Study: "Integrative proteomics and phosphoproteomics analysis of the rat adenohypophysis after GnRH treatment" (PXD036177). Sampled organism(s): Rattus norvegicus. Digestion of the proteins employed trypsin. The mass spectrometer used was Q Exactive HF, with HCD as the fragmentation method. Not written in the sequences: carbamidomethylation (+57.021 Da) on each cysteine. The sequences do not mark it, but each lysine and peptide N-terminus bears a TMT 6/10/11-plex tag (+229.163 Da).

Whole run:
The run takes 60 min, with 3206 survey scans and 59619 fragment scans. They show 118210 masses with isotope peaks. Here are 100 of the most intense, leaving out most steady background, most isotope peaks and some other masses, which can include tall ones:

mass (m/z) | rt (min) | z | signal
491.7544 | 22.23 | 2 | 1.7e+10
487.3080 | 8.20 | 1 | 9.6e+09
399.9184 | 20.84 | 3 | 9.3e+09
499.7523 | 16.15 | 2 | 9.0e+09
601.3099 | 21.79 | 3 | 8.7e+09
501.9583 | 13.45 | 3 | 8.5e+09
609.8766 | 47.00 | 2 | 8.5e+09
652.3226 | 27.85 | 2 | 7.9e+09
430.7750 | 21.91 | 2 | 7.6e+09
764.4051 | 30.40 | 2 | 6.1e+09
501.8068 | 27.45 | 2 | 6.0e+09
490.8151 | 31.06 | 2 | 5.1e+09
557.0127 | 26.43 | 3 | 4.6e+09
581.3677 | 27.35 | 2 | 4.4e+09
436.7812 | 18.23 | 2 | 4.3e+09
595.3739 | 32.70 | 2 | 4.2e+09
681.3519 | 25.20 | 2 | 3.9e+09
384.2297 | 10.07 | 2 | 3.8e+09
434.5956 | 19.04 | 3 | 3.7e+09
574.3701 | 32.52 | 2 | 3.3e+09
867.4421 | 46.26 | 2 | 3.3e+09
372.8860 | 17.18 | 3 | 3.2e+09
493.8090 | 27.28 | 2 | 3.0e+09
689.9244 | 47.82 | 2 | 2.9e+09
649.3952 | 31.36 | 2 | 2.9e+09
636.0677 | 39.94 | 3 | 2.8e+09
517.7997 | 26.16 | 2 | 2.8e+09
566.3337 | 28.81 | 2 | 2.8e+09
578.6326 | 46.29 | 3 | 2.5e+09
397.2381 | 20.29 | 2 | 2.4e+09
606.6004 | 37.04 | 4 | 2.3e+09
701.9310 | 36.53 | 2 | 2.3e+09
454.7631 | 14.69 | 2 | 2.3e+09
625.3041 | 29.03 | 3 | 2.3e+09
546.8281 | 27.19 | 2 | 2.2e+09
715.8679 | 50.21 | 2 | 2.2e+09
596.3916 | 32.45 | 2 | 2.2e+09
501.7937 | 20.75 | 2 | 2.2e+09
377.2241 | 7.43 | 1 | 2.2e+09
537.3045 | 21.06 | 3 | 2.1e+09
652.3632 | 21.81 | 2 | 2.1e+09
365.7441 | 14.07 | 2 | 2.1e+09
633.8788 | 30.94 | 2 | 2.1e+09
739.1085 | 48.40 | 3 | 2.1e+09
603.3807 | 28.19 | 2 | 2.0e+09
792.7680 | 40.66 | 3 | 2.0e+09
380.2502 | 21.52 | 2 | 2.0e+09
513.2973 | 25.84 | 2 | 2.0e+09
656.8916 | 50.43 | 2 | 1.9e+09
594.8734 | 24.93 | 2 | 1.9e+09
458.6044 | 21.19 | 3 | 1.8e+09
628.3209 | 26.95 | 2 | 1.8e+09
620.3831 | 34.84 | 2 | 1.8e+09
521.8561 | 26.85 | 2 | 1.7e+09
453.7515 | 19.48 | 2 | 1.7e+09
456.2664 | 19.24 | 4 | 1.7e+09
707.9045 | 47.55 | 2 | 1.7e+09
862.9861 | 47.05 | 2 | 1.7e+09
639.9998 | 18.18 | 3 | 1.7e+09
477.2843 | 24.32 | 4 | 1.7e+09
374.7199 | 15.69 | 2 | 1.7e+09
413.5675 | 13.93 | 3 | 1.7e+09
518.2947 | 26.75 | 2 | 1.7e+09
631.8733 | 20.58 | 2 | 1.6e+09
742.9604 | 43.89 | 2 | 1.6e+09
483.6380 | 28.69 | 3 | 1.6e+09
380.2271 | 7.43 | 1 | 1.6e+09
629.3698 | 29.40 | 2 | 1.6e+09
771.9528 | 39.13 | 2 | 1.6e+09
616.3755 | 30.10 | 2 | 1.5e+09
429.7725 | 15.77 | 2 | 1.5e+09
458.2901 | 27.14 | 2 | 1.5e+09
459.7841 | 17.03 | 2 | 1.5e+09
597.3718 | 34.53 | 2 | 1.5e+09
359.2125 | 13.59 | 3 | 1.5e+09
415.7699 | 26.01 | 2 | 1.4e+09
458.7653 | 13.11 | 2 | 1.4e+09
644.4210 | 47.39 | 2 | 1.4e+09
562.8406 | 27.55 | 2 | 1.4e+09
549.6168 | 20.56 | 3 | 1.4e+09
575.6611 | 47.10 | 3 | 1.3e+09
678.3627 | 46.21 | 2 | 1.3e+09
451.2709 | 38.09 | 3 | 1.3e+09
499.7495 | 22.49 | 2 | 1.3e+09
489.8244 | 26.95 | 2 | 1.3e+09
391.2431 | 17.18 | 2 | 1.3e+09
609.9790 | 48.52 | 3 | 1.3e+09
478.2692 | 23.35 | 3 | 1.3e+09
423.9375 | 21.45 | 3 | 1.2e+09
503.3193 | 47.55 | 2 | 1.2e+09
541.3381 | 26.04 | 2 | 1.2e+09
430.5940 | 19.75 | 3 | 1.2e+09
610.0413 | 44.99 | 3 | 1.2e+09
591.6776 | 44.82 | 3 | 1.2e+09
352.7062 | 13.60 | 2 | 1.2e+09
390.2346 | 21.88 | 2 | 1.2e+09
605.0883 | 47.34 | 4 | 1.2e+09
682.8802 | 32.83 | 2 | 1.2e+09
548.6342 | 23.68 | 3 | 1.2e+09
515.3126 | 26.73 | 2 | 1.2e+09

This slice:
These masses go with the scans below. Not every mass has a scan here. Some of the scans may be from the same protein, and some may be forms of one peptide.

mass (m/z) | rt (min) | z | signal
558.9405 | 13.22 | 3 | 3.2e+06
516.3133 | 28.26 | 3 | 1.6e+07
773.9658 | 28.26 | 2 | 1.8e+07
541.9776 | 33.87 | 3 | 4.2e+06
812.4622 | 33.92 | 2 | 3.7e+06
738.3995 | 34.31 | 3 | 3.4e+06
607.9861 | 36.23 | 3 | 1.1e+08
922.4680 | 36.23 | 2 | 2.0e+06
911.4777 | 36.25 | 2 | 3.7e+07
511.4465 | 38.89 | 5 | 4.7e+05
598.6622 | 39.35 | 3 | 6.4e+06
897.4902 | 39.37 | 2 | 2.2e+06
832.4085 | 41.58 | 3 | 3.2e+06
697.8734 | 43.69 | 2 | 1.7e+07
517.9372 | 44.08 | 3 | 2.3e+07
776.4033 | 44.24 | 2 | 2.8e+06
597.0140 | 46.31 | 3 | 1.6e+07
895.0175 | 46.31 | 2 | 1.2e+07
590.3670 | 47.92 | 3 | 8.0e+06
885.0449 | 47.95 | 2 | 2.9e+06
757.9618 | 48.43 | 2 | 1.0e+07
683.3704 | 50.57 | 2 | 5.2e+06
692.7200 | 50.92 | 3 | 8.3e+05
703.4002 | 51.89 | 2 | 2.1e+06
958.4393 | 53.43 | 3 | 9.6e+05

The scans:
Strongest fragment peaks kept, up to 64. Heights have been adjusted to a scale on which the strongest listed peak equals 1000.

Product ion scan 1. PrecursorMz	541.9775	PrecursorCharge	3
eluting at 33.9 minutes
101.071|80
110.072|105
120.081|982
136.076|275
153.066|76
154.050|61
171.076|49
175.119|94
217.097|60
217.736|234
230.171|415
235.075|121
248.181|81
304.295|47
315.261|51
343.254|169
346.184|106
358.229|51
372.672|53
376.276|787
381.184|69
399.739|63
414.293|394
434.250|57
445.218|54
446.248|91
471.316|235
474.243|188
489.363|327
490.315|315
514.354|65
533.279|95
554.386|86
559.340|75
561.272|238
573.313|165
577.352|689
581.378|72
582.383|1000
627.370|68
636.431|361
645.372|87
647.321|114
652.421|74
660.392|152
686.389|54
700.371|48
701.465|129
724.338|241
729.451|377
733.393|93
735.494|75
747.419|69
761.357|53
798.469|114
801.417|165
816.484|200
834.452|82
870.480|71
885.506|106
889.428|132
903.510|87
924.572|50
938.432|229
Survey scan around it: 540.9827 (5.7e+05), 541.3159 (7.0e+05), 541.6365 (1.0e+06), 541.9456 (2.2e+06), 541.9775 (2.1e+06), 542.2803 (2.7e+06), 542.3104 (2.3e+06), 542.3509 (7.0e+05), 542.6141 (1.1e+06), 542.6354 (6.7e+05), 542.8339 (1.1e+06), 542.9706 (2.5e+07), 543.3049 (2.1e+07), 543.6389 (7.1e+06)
Best candidate: DTSNNQVFLK
ID confidence: 99%
Could also be: nothing close
Protein: Ig-like domain-containing protein (ENSRNOG00000066926, A0A8I5ZLU0)
Peak labels: 101.071 is Imm-Q, 120.081 is Imm-F, 230.171 is tag ion, 376.276 is y1, 446.248 is b2, 489.363 is y2, 533.279 is b3, 636.431 is y3, 647.321 is b4, 735.494 is y4, 761.357 is b5, 889.428 is b6

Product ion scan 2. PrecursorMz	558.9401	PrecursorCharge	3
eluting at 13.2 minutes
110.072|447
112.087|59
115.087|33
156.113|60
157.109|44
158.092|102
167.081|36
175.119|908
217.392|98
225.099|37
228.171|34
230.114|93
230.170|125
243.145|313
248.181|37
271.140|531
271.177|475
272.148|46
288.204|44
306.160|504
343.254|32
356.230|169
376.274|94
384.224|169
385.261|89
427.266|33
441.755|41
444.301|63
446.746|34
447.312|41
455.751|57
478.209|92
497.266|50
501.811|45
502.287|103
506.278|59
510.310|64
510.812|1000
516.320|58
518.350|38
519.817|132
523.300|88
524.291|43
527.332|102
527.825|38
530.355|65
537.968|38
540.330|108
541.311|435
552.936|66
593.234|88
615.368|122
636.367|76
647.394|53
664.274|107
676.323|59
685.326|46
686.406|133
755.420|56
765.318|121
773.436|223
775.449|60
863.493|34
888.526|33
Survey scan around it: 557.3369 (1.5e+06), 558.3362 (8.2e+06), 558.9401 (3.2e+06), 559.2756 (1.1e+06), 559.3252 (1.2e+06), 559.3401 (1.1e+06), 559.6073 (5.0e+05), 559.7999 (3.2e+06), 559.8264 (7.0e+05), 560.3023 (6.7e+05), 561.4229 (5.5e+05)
Best candidate: QSGLASHTAN(+0.98)GDMR
ID confidence: 98%
Could also be: nothing close
Protein: Rabenosyn, RAB effector (Rbsn, D3ZL11)
Peak labels: 110.072 is Imm-H, 112.087 is Imm-R-NH3, 157.109 is y1-H2O, 158.092 is y1-NH3, 175.119 is y1, 230.170 is tag ion, 306.160 is y2, 446.746 is b7-H2O(2+), 455.751 is b7(2+), 478.209 is y4, 497.266 is b8-H2O(2+), 502.287 is b3, 506.278 is b8(2+), 552.936 is prec-H2O(3+), 593.234 is y5, 615.368 is b4, 664.274 is y6, 676.323 is b12-H2O(2+), 685.326 is b12(2+), 686.406 is b5, 755.420 is b6-H2O, 765.318 is y7, 773.436 is b6

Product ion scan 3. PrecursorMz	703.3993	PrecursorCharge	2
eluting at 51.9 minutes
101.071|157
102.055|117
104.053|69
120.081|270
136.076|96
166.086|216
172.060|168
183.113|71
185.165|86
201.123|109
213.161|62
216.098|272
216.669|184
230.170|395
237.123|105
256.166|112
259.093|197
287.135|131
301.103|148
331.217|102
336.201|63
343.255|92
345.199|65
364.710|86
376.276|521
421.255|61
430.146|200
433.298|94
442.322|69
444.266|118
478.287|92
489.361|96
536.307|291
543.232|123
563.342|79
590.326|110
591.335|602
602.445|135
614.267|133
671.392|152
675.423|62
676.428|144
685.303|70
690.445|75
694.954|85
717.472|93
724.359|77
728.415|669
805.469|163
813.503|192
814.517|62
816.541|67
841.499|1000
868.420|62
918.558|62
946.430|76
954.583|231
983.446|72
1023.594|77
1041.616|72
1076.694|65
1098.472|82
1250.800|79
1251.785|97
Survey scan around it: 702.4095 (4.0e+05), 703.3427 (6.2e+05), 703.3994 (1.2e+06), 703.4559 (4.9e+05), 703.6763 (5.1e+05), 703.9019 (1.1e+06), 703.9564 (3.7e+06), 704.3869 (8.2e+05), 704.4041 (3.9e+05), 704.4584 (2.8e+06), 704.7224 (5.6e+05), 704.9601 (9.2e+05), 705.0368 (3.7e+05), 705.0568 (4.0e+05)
Best candidate: LVNDGILSQAF
ID confidence: 99%
Could also be: nothing close
Protein: Diacylglycerol lipase-beta (Daglb, P0C1S9)
Peak labels: 101.071 is Imm-Q, 120.081 is Imm-F, 166.086 is y1, 230.170 is tag ion, 237.123 is y2, 287.135 is internal-SQA, 343.255 is b1, 442.322 is b2, 671.392 is b4, 728.415 is b5, 813.503 is a6, 841.499 is b6, 954.583 is b7, 1041.616 is b8

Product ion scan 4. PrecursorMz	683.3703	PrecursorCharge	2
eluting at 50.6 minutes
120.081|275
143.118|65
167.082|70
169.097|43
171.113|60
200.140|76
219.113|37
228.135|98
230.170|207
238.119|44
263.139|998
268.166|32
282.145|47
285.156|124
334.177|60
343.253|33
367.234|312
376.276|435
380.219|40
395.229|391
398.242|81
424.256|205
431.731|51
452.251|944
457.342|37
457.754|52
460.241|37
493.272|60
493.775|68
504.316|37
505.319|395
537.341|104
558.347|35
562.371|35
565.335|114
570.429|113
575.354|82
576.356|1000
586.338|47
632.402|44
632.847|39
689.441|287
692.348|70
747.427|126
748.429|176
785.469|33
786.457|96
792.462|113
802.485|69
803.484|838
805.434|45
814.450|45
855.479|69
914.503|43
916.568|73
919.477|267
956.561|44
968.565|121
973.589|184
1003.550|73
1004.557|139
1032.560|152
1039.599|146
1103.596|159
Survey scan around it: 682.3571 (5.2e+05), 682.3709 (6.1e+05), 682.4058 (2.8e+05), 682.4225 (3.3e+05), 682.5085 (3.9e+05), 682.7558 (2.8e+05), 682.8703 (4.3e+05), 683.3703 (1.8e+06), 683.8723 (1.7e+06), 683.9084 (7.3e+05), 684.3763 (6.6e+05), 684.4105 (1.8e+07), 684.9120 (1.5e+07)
Best candidate: VSM(+15.99)ELGGLAPF
ID confidence: 99%
Could also be: nothing close
Protein: Succinate-semialdehyde dehydrogenase, mitochondrial (Aldh5a1, P51650)
Peak labels: 120.081 is Imm-F, 230.170 is tag ion, 263.139 is y2, 334.177 is y3, 692.348 is b4, 805.434 is b5, 855.479 is b7-CH4SO, 919.477 is b7, 968.565 is b8-CH4SO, 1032.560 is b8, 1039.599 is b9-CH4SO, 1103.596 is b9

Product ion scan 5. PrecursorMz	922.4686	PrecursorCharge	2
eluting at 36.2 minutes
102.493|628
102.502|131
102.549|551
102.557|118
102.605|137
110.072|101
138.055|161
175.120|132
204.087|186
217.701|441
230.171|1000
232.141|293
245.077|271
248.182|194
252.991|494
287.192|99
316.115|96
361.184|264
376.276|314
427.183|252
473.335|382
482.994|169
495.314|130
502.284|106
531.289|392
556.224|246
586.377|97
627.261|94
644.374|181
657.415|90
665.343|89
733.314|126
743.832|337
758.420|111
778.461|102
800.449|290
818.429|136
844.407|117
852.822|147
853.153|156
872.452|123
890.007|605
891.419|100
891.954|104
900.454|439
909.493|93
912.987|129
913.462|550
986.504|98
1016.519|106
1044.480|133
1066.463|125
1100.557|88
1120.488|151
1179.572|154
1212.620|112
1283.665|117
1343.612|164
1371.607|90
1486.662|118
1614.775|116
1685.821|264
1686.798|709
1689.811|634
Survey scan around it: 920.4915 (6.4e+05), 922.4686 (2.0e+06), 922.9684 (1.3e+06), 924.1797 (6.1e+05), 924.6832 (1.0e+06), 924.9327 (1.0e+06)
Best candidate: GTNYYSETGFPK + a sodium ion in place of a proton (+21.982 Da) (site open)
ID confidence: 40%
Could also be: nothing close
Protein: Tetraspanin (Tspan6, A0A8I6A7Q5), if the peptide is right
Peak labels: 230.171 is tag ion, 287.192 is b1, 376.276 is y1, 473.335 is y2, 502.284 is b3, 665.343 is b4, 778.461 is y5, 913.462 is prec-H2O(2+), 1016.519 is y7, 1066.463 is b7, 1179.572 is y8, 1343.612 is a10, 1371.607 is b10

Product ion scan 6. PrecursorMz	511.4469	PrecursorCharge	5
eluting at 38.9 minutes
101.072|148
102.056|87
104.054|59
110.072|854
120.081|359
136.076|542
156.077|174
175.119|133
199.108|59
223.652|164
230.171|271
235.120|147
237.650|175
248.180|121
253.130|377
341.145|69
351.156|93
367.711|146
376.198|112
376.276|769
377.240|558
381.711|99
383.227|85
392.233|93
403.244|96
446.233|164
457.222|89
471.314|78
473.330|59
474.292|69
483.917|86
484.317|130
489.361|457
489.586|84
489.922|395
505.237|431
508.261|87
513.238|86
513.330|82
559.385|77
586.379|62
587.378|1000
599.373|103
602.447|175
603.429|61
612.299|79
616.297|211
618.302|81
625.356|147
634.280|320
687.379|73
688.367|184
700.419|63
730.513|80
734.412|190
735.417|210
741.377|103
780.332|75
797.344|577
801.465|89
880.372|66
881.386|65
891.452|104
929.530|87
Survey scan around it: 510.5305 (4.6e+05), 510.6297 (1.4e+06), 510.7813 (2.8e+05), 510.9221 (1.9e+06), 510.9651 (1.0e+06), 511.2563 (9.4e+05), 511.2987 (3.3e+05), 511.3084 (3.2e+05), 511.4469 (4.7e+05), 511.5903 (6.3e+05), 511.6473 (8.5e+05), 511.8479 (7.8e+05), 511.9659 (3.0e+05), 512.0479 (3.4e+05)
Best candidate: FFTHEPQDIHHFSPM(+15.99)GFPH
ID confidence: 85%
Could also be: FFTHEPQDIHHFSP(+15.99)MGFPH [10%]
Protein: Clusterin (Clu, P05371)
Peak labels (top candidate): 101.072 is Imm-Q, 102.056 is Imm-E, 104.054 is Imm-M, 110.072 is Imm-H, 120.081 is Imm-F, 156.077 is y1, 230.171 is tag ion, 235.120 is y2-H2O, 253.130 is y2, 341.145 is internal-PQD, 351.156 is y6(2+), 377.240 is b1, 381.711 is b4(2+), 446.233 is b5(2+), 457.222 is y4, 616.297 is b8(2+), 618.302 is b13(3+), 625.356 is b3, 741.377 is b10(2+), 891.452 is b5

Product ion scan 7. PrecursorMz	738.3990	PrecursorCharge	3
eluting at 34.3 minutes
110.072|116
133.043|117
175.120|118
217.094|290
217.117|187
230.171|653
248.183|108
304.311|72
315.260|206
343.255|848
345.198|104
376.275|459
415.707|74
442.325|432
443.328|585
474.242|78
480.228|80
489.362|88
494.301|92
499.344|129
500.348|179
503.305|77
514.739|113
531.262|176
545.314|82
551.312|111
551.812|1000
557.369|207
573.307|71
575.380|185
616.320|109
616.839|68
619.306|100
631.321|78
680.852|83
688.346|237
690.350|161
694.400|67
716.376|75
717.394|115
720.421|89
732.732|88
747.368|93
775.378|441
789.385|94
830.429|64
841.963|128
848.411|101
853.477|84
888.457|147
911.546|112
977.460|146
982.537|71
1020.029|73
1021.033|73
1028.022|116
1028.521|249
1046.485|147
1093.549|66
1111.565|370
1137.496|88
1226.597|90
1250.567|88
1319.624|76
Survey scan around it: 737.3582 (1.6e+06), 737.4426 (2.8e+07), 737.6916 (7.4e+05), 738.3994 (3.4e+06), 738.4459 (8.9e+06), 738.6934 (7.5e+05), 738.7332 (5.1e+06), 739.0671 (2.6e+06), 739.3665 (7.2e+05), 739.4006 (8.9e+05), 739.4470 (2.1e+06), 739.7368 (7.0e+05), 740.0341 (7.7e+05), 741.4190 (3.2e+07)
Best candidate: DADKVN(+0.98)EEGCFIK
ID confidence: 99%
Could also be: nothing close
Protein: Tetraspanin (Tspan6, A0A8I6A7Q5)
Peak labels: 133.043 is Imm-C(cam), 230.171 is tag ion, 345.198 is b1, 376.275 is y1, 489.362 is y2, 494.301 is b5(2+), 531.262 is b3, 551.812 is b6(2+), 680.852 is b8(2+), 732.732 is prec-NH3(3+), 789.385 is b10(2+), 841.963 is y10(2+), 853.477 is y5, 982.537 is y6, 1093.549 is y7-H2O, 1111.565 is y7, 1226.597 is y8

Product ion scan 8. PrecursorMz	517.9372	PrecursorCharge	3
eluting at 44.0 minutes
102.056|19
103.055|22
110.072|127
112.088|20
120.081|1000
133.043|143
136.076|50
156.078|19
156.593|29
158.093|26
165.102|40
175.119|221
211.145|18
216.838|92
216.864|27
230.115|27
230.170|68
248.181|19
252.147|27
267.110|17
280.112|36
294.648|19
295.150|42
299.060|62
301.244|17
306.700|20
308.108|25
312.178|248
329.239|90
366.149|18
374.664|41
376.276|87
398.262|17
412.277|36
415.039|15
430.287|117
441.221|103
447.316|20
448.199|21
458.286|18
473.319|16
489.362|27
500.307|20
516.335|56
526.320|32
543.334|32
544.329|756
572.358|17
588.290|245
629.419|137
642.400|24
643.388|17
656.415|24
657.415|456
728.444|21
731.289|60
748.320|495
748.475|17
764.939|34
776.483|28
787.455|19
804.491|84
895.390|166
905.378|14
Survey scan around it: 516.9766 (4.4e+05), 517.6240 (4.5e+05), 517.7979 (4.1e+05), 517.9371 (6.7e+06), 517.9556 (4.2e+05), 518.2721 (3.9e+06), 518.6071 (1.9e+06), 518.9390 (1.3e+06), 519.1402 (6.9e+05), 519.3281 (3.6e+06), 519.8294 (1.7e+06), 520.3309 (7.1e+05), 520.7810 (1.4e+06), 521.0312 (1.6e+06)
Best candidate: VTNLFCFEHR
ID confidence: 99%
Could also be: nothing close
Protein: Zinc finger protein-like 1 (Zfpl1, A6HZD4)
Peak labels: 102.056 is Imm-E, 110.072 is Imm-H, 112.088 is Imm-R-NH3, 120.081 is Imm-F, 133.043 is Imm-C(cam), 156.593 is y2(2+), 158.093 is y1-NH3, 175.119 is y1, 230.170 is tag ion, 267.110 is internal-EH, 280.112 is internal-FC-CO, 294.648 is y4(2+), 295.150 is y2-NH3, 301.244 is a1, 308.108 is internal-FC, 312.178 is y2, 329.239 is b1, 366.149 is y5-NH3(2+), 374.664 is y5(2+), 412.277 is b2-H2O, 430.287 is b2, 441.221 is y3, 448.199 is y6(2+), 516.335 is a3, 526.320 is b3-H2O, 544.329 is b3, 588.290 is y4, 629.419 is a4, 657.415 is b4, 731.289 is y5-NH3, 748.320 is y5, 776.483 is a5, 787.455 is b5-NH3, 804.491 is b5, 895.390 is y6

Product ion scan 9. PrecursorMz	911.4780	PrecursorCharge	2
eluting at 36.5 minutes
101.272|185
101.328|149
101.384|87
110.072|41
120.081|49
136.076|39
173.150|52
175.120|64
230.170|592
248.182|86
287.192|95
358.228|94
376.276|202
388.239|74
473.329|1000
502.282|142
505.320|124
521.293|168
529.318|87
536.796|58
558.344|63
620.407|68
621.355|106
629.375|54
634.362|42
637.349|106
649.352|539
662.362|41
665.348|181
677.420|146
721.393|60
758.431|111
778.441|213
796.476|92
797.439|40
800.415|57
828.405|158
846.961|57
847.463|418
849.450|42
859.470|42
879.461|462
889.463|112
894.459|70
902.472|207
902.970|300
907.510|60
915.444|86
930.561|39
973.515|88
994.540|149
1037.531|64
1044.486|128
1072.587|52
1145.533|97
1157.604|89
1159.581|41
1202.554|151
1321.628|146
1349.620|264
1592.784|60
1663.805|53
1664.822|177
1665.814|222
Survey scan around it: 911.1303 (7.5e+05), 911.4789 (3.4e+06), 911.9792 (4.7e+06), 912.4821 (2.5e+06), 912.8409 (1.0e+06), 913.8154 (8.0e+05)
Best candidate: GTNYYSETGFPK
ID confidence: 99%
Could also be: nothing close
Protein: Tetraspanin (Tspan6, A0A8I6A7Q5)
Peak labels: 120.081 is Imm-F, 136.076 is Imm-Y, 230.170 is tag ion, 287.192 is b1, 376.276 is y1, 388.239 is b2, 473.329 is y2, 502.282 is b3, 637.349 is a4, 665.348 is b4, 677.420 is y4, 800.415 is a5, 828.405 is b5, 902.472 is prec-H2O(2+), 902.970 is prec-NH3(2+), 907.510 is y6, 915.444 is b6, 994.540 is y7, 1044.486 is b7, 1145.533 is b8, 1157.604 is y8, 1202.554 is b9, 1321.628 is a10, 1349.620 is b10

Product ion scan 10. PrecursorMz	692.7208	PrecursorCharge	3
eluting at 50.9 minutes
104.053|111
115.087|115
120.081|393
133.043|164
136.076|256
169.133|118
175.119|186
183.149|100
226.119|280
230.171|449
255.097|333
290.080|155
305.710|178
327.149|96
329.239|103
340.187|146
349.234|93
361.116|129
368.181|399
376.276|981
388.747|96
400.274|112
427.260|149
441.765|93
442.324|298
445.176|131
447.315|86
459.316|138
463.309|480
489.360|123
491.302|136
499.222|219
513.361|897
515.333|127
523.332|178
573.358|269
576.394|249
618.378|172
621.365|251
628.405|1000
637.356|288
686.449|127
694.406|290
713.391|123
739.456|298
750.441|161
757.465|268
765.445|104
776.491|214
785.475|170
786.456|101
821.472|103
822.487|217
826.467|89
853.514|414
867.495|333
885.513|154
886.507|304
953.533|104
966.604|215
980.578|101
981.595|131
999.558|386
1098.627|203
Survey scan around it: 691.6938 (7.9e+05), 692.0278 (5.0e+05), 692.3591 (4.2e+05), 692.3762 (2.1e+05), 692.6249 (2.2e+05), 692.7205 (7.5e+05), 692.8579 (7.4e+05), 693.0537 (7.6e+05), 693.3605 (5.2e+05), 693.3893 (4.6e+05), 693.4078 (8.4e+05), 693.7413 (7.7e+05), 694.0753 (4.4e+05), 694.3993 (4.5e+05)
Best candidate: VLWPQLCEALNM(+15.99)K
ID confidence: 99%
Could also be: nothing close
Protein: Signal transducer and activator of transcription 5A (Stat5a, Q62771) (or a close relative)
Peak labels: 104.053 is Imm-M, 133.043 is Imm-C(cam), 230.171 is tag ion, 329.239 is b1, 361.116 is internal-CEA, 376.276 is y1, 442.324 is b2, 459.316 is y2-CH4SO, 573.358 is y3-CH4SO, 628.405 is b3, 637.356 is y3, 750.441 is y4, 821.472 is y5, 853.514 is b5, 966.604 is b6

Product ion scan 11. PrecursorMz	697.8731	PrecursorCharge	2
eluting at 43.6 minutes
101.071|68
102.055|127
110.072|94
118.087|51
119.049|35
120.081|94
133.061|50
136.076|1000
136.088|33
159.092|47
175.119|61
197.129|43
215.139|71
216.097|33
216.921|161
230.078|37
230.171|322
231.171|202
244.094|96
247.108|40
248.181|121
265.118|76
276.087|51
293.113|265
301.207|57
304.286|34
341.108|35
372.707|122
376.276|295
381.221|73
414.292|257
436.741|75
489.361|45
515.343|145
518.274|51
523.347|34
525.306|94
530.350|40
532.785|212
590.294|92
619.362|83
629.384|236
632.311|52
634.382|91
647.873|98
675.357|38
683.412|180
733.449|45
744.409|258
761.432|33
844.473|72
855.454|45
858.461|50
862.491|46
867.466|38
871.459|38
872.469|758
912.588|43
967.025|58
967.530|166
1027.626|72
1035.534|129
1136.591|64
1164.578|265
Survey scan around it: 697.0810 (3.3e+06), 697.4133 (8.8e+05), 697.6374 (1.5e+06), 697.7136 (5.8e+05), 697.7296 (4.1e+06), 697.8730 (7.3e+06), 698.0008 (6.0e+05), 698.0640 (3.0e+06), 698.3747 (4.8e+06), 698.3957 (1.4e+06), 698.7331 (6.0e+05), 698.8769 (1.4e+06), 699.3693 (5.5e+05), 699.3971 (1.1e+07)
Best candidate: AITNN(+0.98)QYEIV
ID confidence: 98%
Could also be: nothing close
Protein: Tetraspanin (Tspan6, A0A8I6A7Q5)
Peak labels: 101.071 is Imm-Q, 102.055 is Imm-E, 118.087 is y1, 136.076 is Imm-Y, 197.129 is internal-IT-H2O, 215.139 is internal-IT, 216.097 is internal-TN, 230.078 is internal-NN(+0.98), 230.171 is tag ion, 231.171 is y2, 244.094 is internal-N(+0.98)Q, 265.118 is internal-YE-CO, 293.113 is internal-YE, 301.207 is b1, 414.292 is b2, 515.343 is b3, 629.384 is b4, 744.409 is b5, 844.473 is a6, 872.469 is b6, 1035.534 is b7, 1164.578 is b8

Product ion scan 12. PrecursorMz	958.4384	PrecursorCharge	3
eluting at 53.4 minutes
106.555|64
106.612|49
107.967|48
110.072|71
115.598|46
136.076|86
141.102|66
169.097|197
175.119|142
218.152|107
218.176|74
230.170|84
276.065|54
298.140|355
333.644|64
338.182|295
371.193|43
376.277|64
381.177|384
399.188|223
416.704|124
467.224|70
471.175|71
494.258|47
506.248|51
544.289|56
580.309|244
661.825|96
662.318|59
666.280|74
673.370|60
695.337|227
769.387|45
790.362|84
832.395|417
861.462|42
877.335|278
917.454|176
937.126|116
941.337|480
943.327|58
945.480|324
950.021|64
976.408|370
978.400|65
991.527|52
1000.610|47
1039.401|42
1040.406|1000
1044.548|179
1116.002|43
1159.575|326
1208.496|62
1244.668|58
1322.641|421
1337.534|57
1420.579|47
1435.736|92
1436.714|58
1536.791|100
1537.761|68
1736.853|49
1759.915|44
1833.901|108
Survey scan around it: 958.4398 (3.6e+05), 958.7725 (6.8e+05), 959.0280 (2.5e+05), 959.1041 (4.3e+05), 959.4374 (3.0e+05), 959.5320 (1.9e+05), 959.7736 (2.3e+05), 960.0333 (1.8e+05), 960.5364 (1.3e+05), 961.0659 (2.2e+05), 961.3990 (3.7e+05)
Best candidate: M(+15.99)ECCDVPAETLYDVLHDIEYR
ID confidence: 99%
Could also be: nothing close
Protein: StAR-related lipid transfer domain containing 10 (Stard10, Q5BJN1)
Peak labels: 110.072 is Imm-H, 136.076 is Imm-Y, 141.102 is internal-PA-CO, 169.097 is internal-PA, 175.119 is y1, 230.170 is tag ion, 276.065 is internal-CD, 298.140 is internal-PAE, 338.182 is y2, 399.188 is internal-PAET, 416.704 is y6(2+), 467.224 is y3, 506.248 is b2, 580.309 is y4, 661.825 is y10(2+), 666.280 is b3, 695.337 is y5, 832.395 is y6, 877.335 is b5-CH4SO, 917.454 is y15(2+), 941.337 is b5, 945.480 is y7, 976.408 is b6-CH4SO, 1040.406 is b6, 1044.548 is y8, 1159.575 is y9, 1208.496 is b8, 1322.641 is y10, 1337.534 is b9, 1420.579 is b10-H2O, 1435.736 is y11, 1736.853 is y14, 1833.901 is y15

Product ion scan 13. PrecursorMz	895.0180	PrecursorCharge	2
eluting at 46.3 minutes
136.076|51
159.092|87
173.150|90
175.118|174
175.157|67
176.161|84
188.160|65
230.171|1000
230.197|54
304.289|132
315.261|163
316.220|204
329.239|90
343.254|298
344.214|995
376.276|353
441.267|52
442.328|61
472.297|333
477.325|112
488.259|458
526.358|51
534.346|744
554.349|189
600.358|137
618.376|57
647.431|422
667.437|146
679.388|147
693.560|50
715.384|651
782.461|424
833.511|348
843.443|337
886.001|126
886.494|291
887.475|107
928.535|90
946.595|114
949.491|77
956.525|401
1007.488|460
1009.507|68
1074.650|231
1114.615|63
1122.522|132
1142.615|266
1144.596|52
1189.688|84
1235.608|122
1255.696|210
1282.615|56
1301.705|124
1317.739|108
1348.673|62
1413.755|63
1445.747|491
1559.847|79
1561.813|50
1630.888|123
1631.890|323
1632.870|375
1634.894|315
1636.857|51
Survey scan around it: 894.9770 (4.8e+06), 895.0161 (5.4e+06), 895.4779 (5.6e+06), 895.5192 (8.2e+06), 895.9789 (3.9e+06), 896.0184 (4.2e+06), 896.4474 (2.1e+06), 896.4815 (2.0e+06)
Best candidate: LEQDQLWIGTK
ID confidence: 99%
Could also be: nothing close
Protein: Ubiquitin domain-containing protein UBFD1 (Ubfd1, A6I8V8)
Peak labels: 159.092 is Imm-W, 230.171 is tag ion, 315.261 is a1, 343.254 is b1, 376.276 is y1, 472.297 is b2, 477.325 is y2, 534.346 is y3, 600.358 is b3, 647.431 is y4, 715.384 is b4, 833.511 is y5, 843.443 is b5, 928.535 is a6, 946.595 is y6, 956.525 is b6, 1074.650 is y7, 1114.615 is a7, 1142.615 is b7, 1189.688 is y8, 1255.696 is b8, 1317.739 is y9, 1413.755 is b10

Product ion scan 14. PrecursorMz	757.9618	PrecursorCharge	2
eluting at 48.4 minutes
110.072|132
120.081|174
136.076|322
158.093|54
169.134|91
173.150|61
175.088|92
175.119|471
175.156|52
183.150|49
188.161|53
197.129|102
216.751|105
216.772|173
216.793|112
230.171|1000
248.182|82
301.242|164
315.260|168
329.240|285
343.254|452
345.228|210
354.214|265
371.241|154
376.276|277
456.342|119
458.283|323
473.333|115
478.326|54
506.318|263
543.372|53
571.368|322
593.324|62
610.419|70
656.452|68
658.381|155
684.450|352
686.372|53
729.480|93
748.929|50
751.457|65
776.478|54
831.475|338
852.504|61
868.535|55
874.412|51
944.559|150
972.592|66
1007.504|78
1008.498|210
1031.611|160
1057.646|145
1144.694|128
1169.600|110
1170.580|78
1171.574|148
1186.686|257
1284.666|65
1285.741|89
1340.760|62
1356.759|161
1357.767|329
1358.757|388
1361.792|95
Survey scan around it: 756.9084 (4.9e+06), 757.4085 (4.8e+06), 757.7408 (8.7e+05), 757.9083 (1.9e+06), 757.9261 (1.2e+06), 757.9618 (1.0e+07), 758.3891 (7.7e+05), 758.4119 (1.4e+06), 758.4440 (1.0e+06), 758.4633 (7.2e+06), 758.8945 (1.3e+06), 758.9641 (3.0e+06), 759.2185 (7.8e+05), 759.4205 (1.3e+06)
Best candidate: VEILPSYIPVR
ID confidence: 99%
Could also be: nothing close
Protein: Gamma-tubulin complex component (Tubgcp4, A6HPM6)
Peak labels: 136.076 is Imm-Y, 158.093 is y1-NH3, 175.119 is y1, 230.171 is tag ion, 301.242 is a1, 329.240 is b1, 354.214 is y3-NH3, 371.241 is y3, 458.283 is b2, 543.372 is a3, 571.368 is b3, 656.452 is a4, 684.450 is b4, 831.475 is y7, 868.535 is b6, 944.559 is y8, 1031.611 is b7, 1057.646 is y9, 1144.694 is b8, 1186.686 is y10

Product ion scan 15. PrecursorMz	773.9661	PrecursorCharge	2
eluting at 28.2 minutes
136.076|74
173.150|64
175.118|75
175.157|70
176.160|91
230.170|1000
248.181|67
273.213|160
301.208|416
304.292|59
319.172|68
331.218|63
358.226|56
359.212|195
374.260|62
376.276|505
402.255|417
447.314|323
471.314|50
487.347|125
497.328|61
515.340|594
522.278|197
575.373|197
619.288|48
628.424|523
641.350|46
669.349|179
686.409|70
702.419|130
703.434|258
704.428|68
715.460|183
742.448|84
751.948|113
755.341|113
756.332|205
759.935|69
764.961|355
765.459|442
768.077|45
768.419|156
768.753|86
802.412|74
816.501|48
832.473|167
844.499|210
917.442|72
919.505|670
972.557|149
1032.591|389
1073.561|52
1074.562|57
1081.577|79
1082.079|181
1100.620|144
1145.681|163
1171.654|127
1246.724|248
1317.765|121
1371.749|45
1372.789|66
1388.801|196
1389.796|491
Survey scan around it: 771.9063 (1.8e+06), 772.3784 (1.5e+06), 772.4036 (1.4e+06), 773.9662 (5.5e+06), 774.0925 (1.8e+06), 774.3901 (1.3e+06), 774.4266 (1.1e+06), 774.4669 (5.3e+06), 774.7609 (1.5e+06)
Best candidate: ATIISEQQAK
ID confidence: 99%
Could also be: nothing close
Protein: Signal transducer and activator of transcription 5A (Stat5a, Q62771) (or a close relative)
Peak labels: 230.170 is tag ion, 273.213 is a1, 301.208 is b1, 374.260 is a2, 376.276 is y1, 402.255 is b2, 447.314 is y2, 487.347 is a3, 497.328 is b3-H2O, 515.340 is b3, 575.373 is y3, 628.424 is b4, 686.409 is y4-NH3, 703.434 is y4, 715.460 is b5, 764.961 is prec-H2O(2+), 765.459 is prec-NH3(2+), 816.501 is a6, 832.473 is y5, 844.499 is b6, 919.505 is y6, 972.557 is b7, 1032.591 is y7, 1100.620 is b8, 1145.681 is y8, 1171.654 is b9, 1246.724 is y9

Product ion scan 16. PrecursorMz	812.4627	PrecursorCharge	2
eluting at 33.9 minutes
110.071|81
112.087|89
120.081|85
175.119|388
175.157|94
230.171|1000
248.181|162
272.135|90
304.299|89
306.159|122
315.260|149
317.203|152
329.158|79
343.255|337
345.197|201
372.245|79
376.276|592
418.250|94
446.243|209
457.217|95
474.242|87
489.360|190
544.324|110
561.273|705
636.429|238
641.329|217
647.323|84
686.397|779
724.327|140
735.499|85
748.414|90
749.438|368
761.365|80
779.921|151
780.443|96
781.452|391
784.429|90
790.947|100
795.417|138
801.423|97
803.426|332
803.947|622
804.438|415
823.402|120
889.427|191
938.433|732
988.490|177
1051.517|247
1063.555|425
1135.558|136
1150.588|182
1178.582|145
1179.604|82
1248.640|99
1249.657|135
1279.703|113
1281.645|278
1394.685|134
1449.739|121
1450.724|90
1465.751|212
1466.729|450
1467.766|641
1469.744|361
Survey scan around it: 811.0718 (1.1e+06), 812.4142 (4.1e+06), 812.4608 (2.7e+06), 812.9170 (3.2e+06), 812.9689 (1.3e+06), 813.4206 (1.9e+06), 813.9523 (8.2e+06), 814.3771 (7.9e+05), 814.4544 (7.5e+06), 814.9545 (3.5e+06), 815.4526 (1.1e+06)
Same neutral mass as scan 1, at another charge and at about the same time. The peaks in common include scan 1's b2, b4, b5, b6, y1, y2, y3 and y4.
Best candidate: DTSNNQVFLK
ID confidence: 99%
Could also be: nothing close
Protein: Ig-like domain-containing protein (ENSRNOG00000066926, A0A8I5ZLU0)
Peak labels: 120.081 is Imm-F, 230.171 is tag ion, 317.203 is a1, 345.197 is b1, 376.276 is y1, 418.250 is a2, 446.243 is b2, 489.360 is y2, 636.429 is y3, 647.323 is b4, 735.499 is y4, 761.365 is b5, 803.947 is prec-NH3(2+), 889.427 is b6, 988.490 is b7, 1135.558 is b8, 1248.640 is b9

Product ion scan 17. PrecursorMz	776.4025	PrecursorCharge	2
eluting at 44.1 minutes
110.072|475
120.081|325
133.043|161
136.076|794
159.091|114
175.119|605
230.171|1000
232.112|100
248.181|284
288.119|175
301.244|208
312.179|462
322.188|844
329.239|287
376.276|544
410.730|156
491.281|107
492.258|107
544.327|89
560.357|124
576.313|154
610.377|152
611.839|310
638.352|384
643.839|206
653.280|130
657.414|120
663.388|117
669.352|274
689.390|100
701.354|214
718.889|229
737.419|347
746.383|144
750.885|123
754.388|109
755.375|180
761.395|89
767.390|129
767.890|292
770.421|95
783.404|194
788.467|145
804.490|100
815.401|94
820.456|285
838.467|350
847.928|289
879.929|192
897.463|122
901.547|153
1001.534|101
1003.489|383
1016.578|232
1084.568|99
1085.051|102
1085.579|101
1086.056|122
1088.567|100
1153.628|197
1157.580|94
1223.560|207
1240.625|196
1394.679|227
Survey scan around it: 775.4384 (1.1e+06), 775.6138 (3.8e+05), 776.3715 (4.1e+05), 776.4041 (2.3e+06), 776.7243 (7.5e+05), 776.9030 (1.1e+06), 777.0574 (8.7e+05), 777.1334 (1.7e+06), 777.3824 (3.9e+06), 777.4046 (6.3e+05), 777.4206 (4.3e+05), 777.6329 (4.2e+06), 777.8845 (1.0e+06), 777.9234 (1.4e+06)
Same neutral mass as scan 8, in a different charge state and at about the same time. Recurring here: that scan's b1, b3, b4, b5, y1 and y2.
Best candidate: VTNLFCFEHR
ID confidence: 99%
Could also be: nothing close
Protein: Zinc finger protein-like 1 (Zfpl1, A6HZD4)
Peak labels: 110.072 is Imm-H, 120.081 is Imm-F, 133.043 is Imm-C(cam), 175.119 is y1, 230.171 is tag ion, 301.244 is a1, 312.179 is y2, 329.239 is b1, 544.327 is b3, 657.414 is b4, 767.390 is prec-H2O(2+), 767.890 is prec-NH3(2+), 804.490 is b5, 1223.560 is y9, 1240.625 is b8

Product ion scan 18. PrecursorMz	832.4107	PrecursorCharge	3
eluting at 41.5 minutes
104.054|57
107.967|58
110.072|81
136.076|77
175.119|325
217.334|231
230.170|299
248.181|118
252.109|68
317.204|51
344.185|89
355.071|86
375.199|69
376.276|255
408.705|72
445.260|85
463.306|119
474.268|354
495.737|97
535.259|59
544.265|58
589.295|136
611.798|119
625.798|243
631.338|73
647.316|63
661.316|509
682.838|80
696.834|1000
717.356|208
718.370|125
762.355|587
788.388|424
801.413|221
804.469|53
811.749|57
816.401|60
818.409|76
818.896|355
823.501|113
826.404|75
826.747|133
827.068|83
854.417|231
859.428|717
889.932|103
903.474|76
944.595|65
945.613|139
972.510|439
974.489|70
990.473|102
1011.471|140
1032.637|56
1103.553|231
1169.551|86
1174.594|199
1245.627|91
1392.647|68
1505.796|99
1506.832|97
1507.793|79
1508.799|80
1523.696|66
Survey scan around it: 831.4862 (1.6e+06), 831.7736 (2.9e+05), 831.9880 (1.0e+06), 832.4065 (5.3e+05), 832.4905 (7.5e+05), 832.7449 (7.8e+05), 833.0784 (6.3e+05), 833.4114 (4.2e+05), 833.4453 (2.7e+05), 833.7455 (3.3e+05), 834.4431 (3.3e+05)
Best candidate: no peptide assigned

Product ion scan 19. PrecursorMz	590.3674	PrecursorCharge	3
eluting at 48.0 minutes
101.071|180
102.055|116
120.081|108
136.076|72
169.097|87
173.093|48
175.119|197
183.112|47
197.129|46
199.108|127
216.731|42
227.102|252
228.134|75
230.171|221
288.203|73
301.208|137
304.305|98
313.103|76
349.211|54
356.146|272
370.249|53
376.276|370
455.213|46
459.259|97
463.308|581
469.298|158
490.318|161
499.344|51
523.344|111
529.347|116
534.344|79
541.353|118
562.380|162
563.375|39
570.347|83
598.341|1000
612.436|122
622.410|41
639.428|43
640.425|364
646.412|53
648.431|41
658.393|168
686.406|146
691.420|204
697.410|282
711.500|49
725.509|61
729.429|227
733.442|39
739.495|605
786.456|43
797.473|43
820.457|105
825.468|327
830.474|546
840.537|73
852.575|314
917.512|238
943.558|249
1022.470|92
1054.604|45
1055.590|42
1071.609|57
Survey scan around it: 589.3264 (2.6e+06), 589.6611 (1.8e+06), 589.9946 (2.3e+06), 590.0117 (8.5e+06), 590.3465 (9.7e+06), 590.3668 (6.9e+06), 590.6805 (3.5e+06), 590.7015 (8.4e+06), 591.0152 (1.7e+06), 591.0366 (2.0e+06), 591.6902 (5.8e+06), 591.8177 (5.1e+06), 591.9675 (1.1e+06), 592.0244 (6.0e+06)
Best candidate: PITVVLPEEVSK
ID confidence: 99%
Could also be: nothing close
Protein: Clusterin (Clu, P05371)
Peak labels: 102.055 is Imm-E, 230.171 is tag ion, 356.146 is internal-PEE, 376.276 is y1, 455.213 is internal-PEEV, 459.259 is y6(2+), 463.308 is y2, 523.344 is b3-H2O, 541.353 is b3, 562.380 is y3, 622.410 is b4-H2O, 640.425 is b4, 691.420 is y4, 711.500 is a5, 739.495 is b5, 820.457 is y5, 852.575 is b6, 917.512 is y6

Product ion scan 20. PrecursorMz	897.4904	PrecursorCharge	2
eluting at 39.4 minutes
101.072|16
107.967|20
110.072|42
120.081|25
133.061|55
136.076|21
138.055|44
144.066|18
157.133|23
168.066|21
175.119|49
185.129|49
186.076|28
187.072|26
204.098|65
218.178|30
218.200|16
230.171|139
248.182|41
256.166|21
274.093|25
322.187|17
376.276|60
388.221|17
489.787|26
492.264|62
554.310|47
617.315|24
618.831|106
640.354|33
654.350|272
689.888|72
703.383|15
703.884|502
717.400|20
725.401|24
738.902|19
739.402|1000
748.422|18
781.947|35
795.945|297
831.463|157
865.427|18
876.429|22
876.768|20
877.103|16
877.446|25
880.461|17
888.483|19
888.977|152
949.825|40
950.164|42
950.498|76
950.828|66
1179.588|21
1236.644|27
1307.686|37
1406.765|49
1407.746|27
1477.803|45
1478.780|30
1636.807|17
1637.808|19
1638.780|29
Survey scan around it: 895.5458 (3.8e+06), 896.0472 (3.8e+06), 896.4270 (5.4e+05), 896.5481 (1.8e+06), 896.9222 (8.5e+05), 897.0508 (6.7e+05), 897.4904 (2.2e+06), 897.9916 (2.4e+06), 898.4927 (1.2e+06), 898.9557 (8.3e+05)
Best candidate: FDKEEEAVAIAN
ID confidence: 99%
Could also be: nothing close
Protein: Succinate-semialdehyde dehydrogenase, mitochondrial (Aldh5a1, P51650)
Peak labels: 120.081 is Imm-F, 133.061 is y1, 157.133 is internal-AI-CO, 185.129 is internal-AI, 187.072 is y2-NH3, 204.098 is y2, 230.171 is tag ion, 256.166 is internal-AIA, 388.221 is y4, 492.264 is b2, 618.831 is b6(2+), 654.350 is b7(2+), 703.884 is b8(2+), 739.402 is b9(2+), 795.945 is b10(2+), 831.463 is b11(2+), 888.483 is prec-H2O(2+), 888.977 is prec-NH3(2+), 1236.644 is b6, 1307.686 is b7, 1406.765 is b8, 1477.803 is b9

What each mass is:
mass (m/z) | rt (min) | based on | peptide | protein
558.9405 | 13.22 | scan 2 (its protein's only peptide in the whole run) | QSGLASHTAN(+0.98)GDMR | Rbsn (rests on one peptide)
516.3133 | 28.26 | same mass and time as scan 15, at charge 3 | ATIISEQQAK | Stat5a (or a close relative)
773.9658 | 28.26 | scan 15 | ATIISEQQAK | Stat5a (or a close relative)
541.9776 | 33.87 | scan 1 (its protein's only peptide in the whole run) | DTSNNQVFLK | Ig-like domain-containing protein (A0A8I5ZLU0) (rests on one peptide)
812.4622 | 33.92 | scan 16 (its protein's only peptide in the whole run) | DTSNNQVFLK | Ig-like domain-containing protein (A0A8I5ZLU0) (rests on one peptide)
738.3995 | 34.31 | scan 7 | DADKVN(+0.98)EEGCFIK | Tspan6
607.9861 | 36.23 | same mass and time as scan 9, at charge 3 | GTNYYSETGFPK | Tspan6
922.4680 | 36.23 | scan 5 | GTNYYSETGFPK + a sodium ion in place of a proton (+21.982 Da) (site open) (only a guess) | Tspan6, if the peptide is right
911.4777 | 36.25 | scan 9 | GTNYYSETGFPK | Tspan6
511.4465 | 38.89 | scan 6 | FFTHEPQDIHHFSPM(+15.99)GFPH (site uncertain) | Clu
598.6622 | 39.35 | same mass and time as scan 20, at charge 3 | FDKEEEAVAIAN | Aldh5a1
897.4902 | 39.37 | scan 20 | FDKEEEAVAIAN | Aldh5a1
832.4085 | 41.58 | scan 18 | no label | -
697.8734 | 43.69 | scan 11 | AITNN(+0.98)QYEIV | Tspan6
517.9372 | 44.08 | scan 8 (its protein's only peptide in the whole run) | VTNLFCFEHR | Zfpl1 (rests on one peptide)
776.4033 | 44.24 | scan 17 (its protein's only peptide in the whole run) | VTNLFCFEHR | Zfpl1 (rests on one peptide)
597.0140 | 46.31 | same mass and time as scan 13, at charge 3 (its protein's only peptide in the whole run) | LEQDQLWIGTK | Ubfd1 (rests on one peptide)
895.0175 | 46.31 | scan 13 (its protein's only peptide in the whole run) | LEQDQLWIGTK | Ubfd1 (rests on one peptide)
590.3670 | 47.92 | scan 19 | PITVVLPEEVSK | Clu
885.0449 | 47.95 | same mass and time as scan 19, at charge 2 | PITVVLPEEVSK | Clu
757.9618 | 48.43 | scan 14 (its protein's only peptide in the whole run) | VEILPSYIPVR | Tubgcp4 (rests on one peptide)
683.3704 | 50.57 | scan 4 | VSM(+15.99)ELGGLAPF | Aldh5a1
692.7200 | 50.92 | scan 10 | VLWPQLCEALNM(+15.99)K | Stat5a (or a close relative)
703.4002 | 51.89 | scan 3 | LVNDGILSQAF | Daglb
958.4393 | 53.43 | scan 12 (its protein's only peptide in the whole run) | M(+15.99)ECCDVPAETLYDVLHDIEYR | Stard10 (rests on one peptide)

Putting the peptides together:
- Scans 4 and 20: 2 peptides of Succinate-semialdehyde dehydrogenase, mitochondrial (Aldh5a1, P51650). These scans cover residues 291-301 and 437-448 of its 523 residues.
- Scans 6 and 19: 2 peptides of Clusterin (Clu, P05371). These scans cover residues 194-212 and 412-423 of its 447 residues.
- Scans 7, 9 and 11: 3 peptides of Tetraspanin (Tspan6, A0A8I6A7Q5). These scans cover residues 164-175, 188-200 and 236-245 of its 245 residues. Scan 5 may belong here too.
- Scans 10 and 15: 2 peptides of Signal transducer and activator of transcription 5A (Stat5a, Q62771). These scans cover residues 371-380 and 502-514 of its 793 residues. Each could also come from a close relative.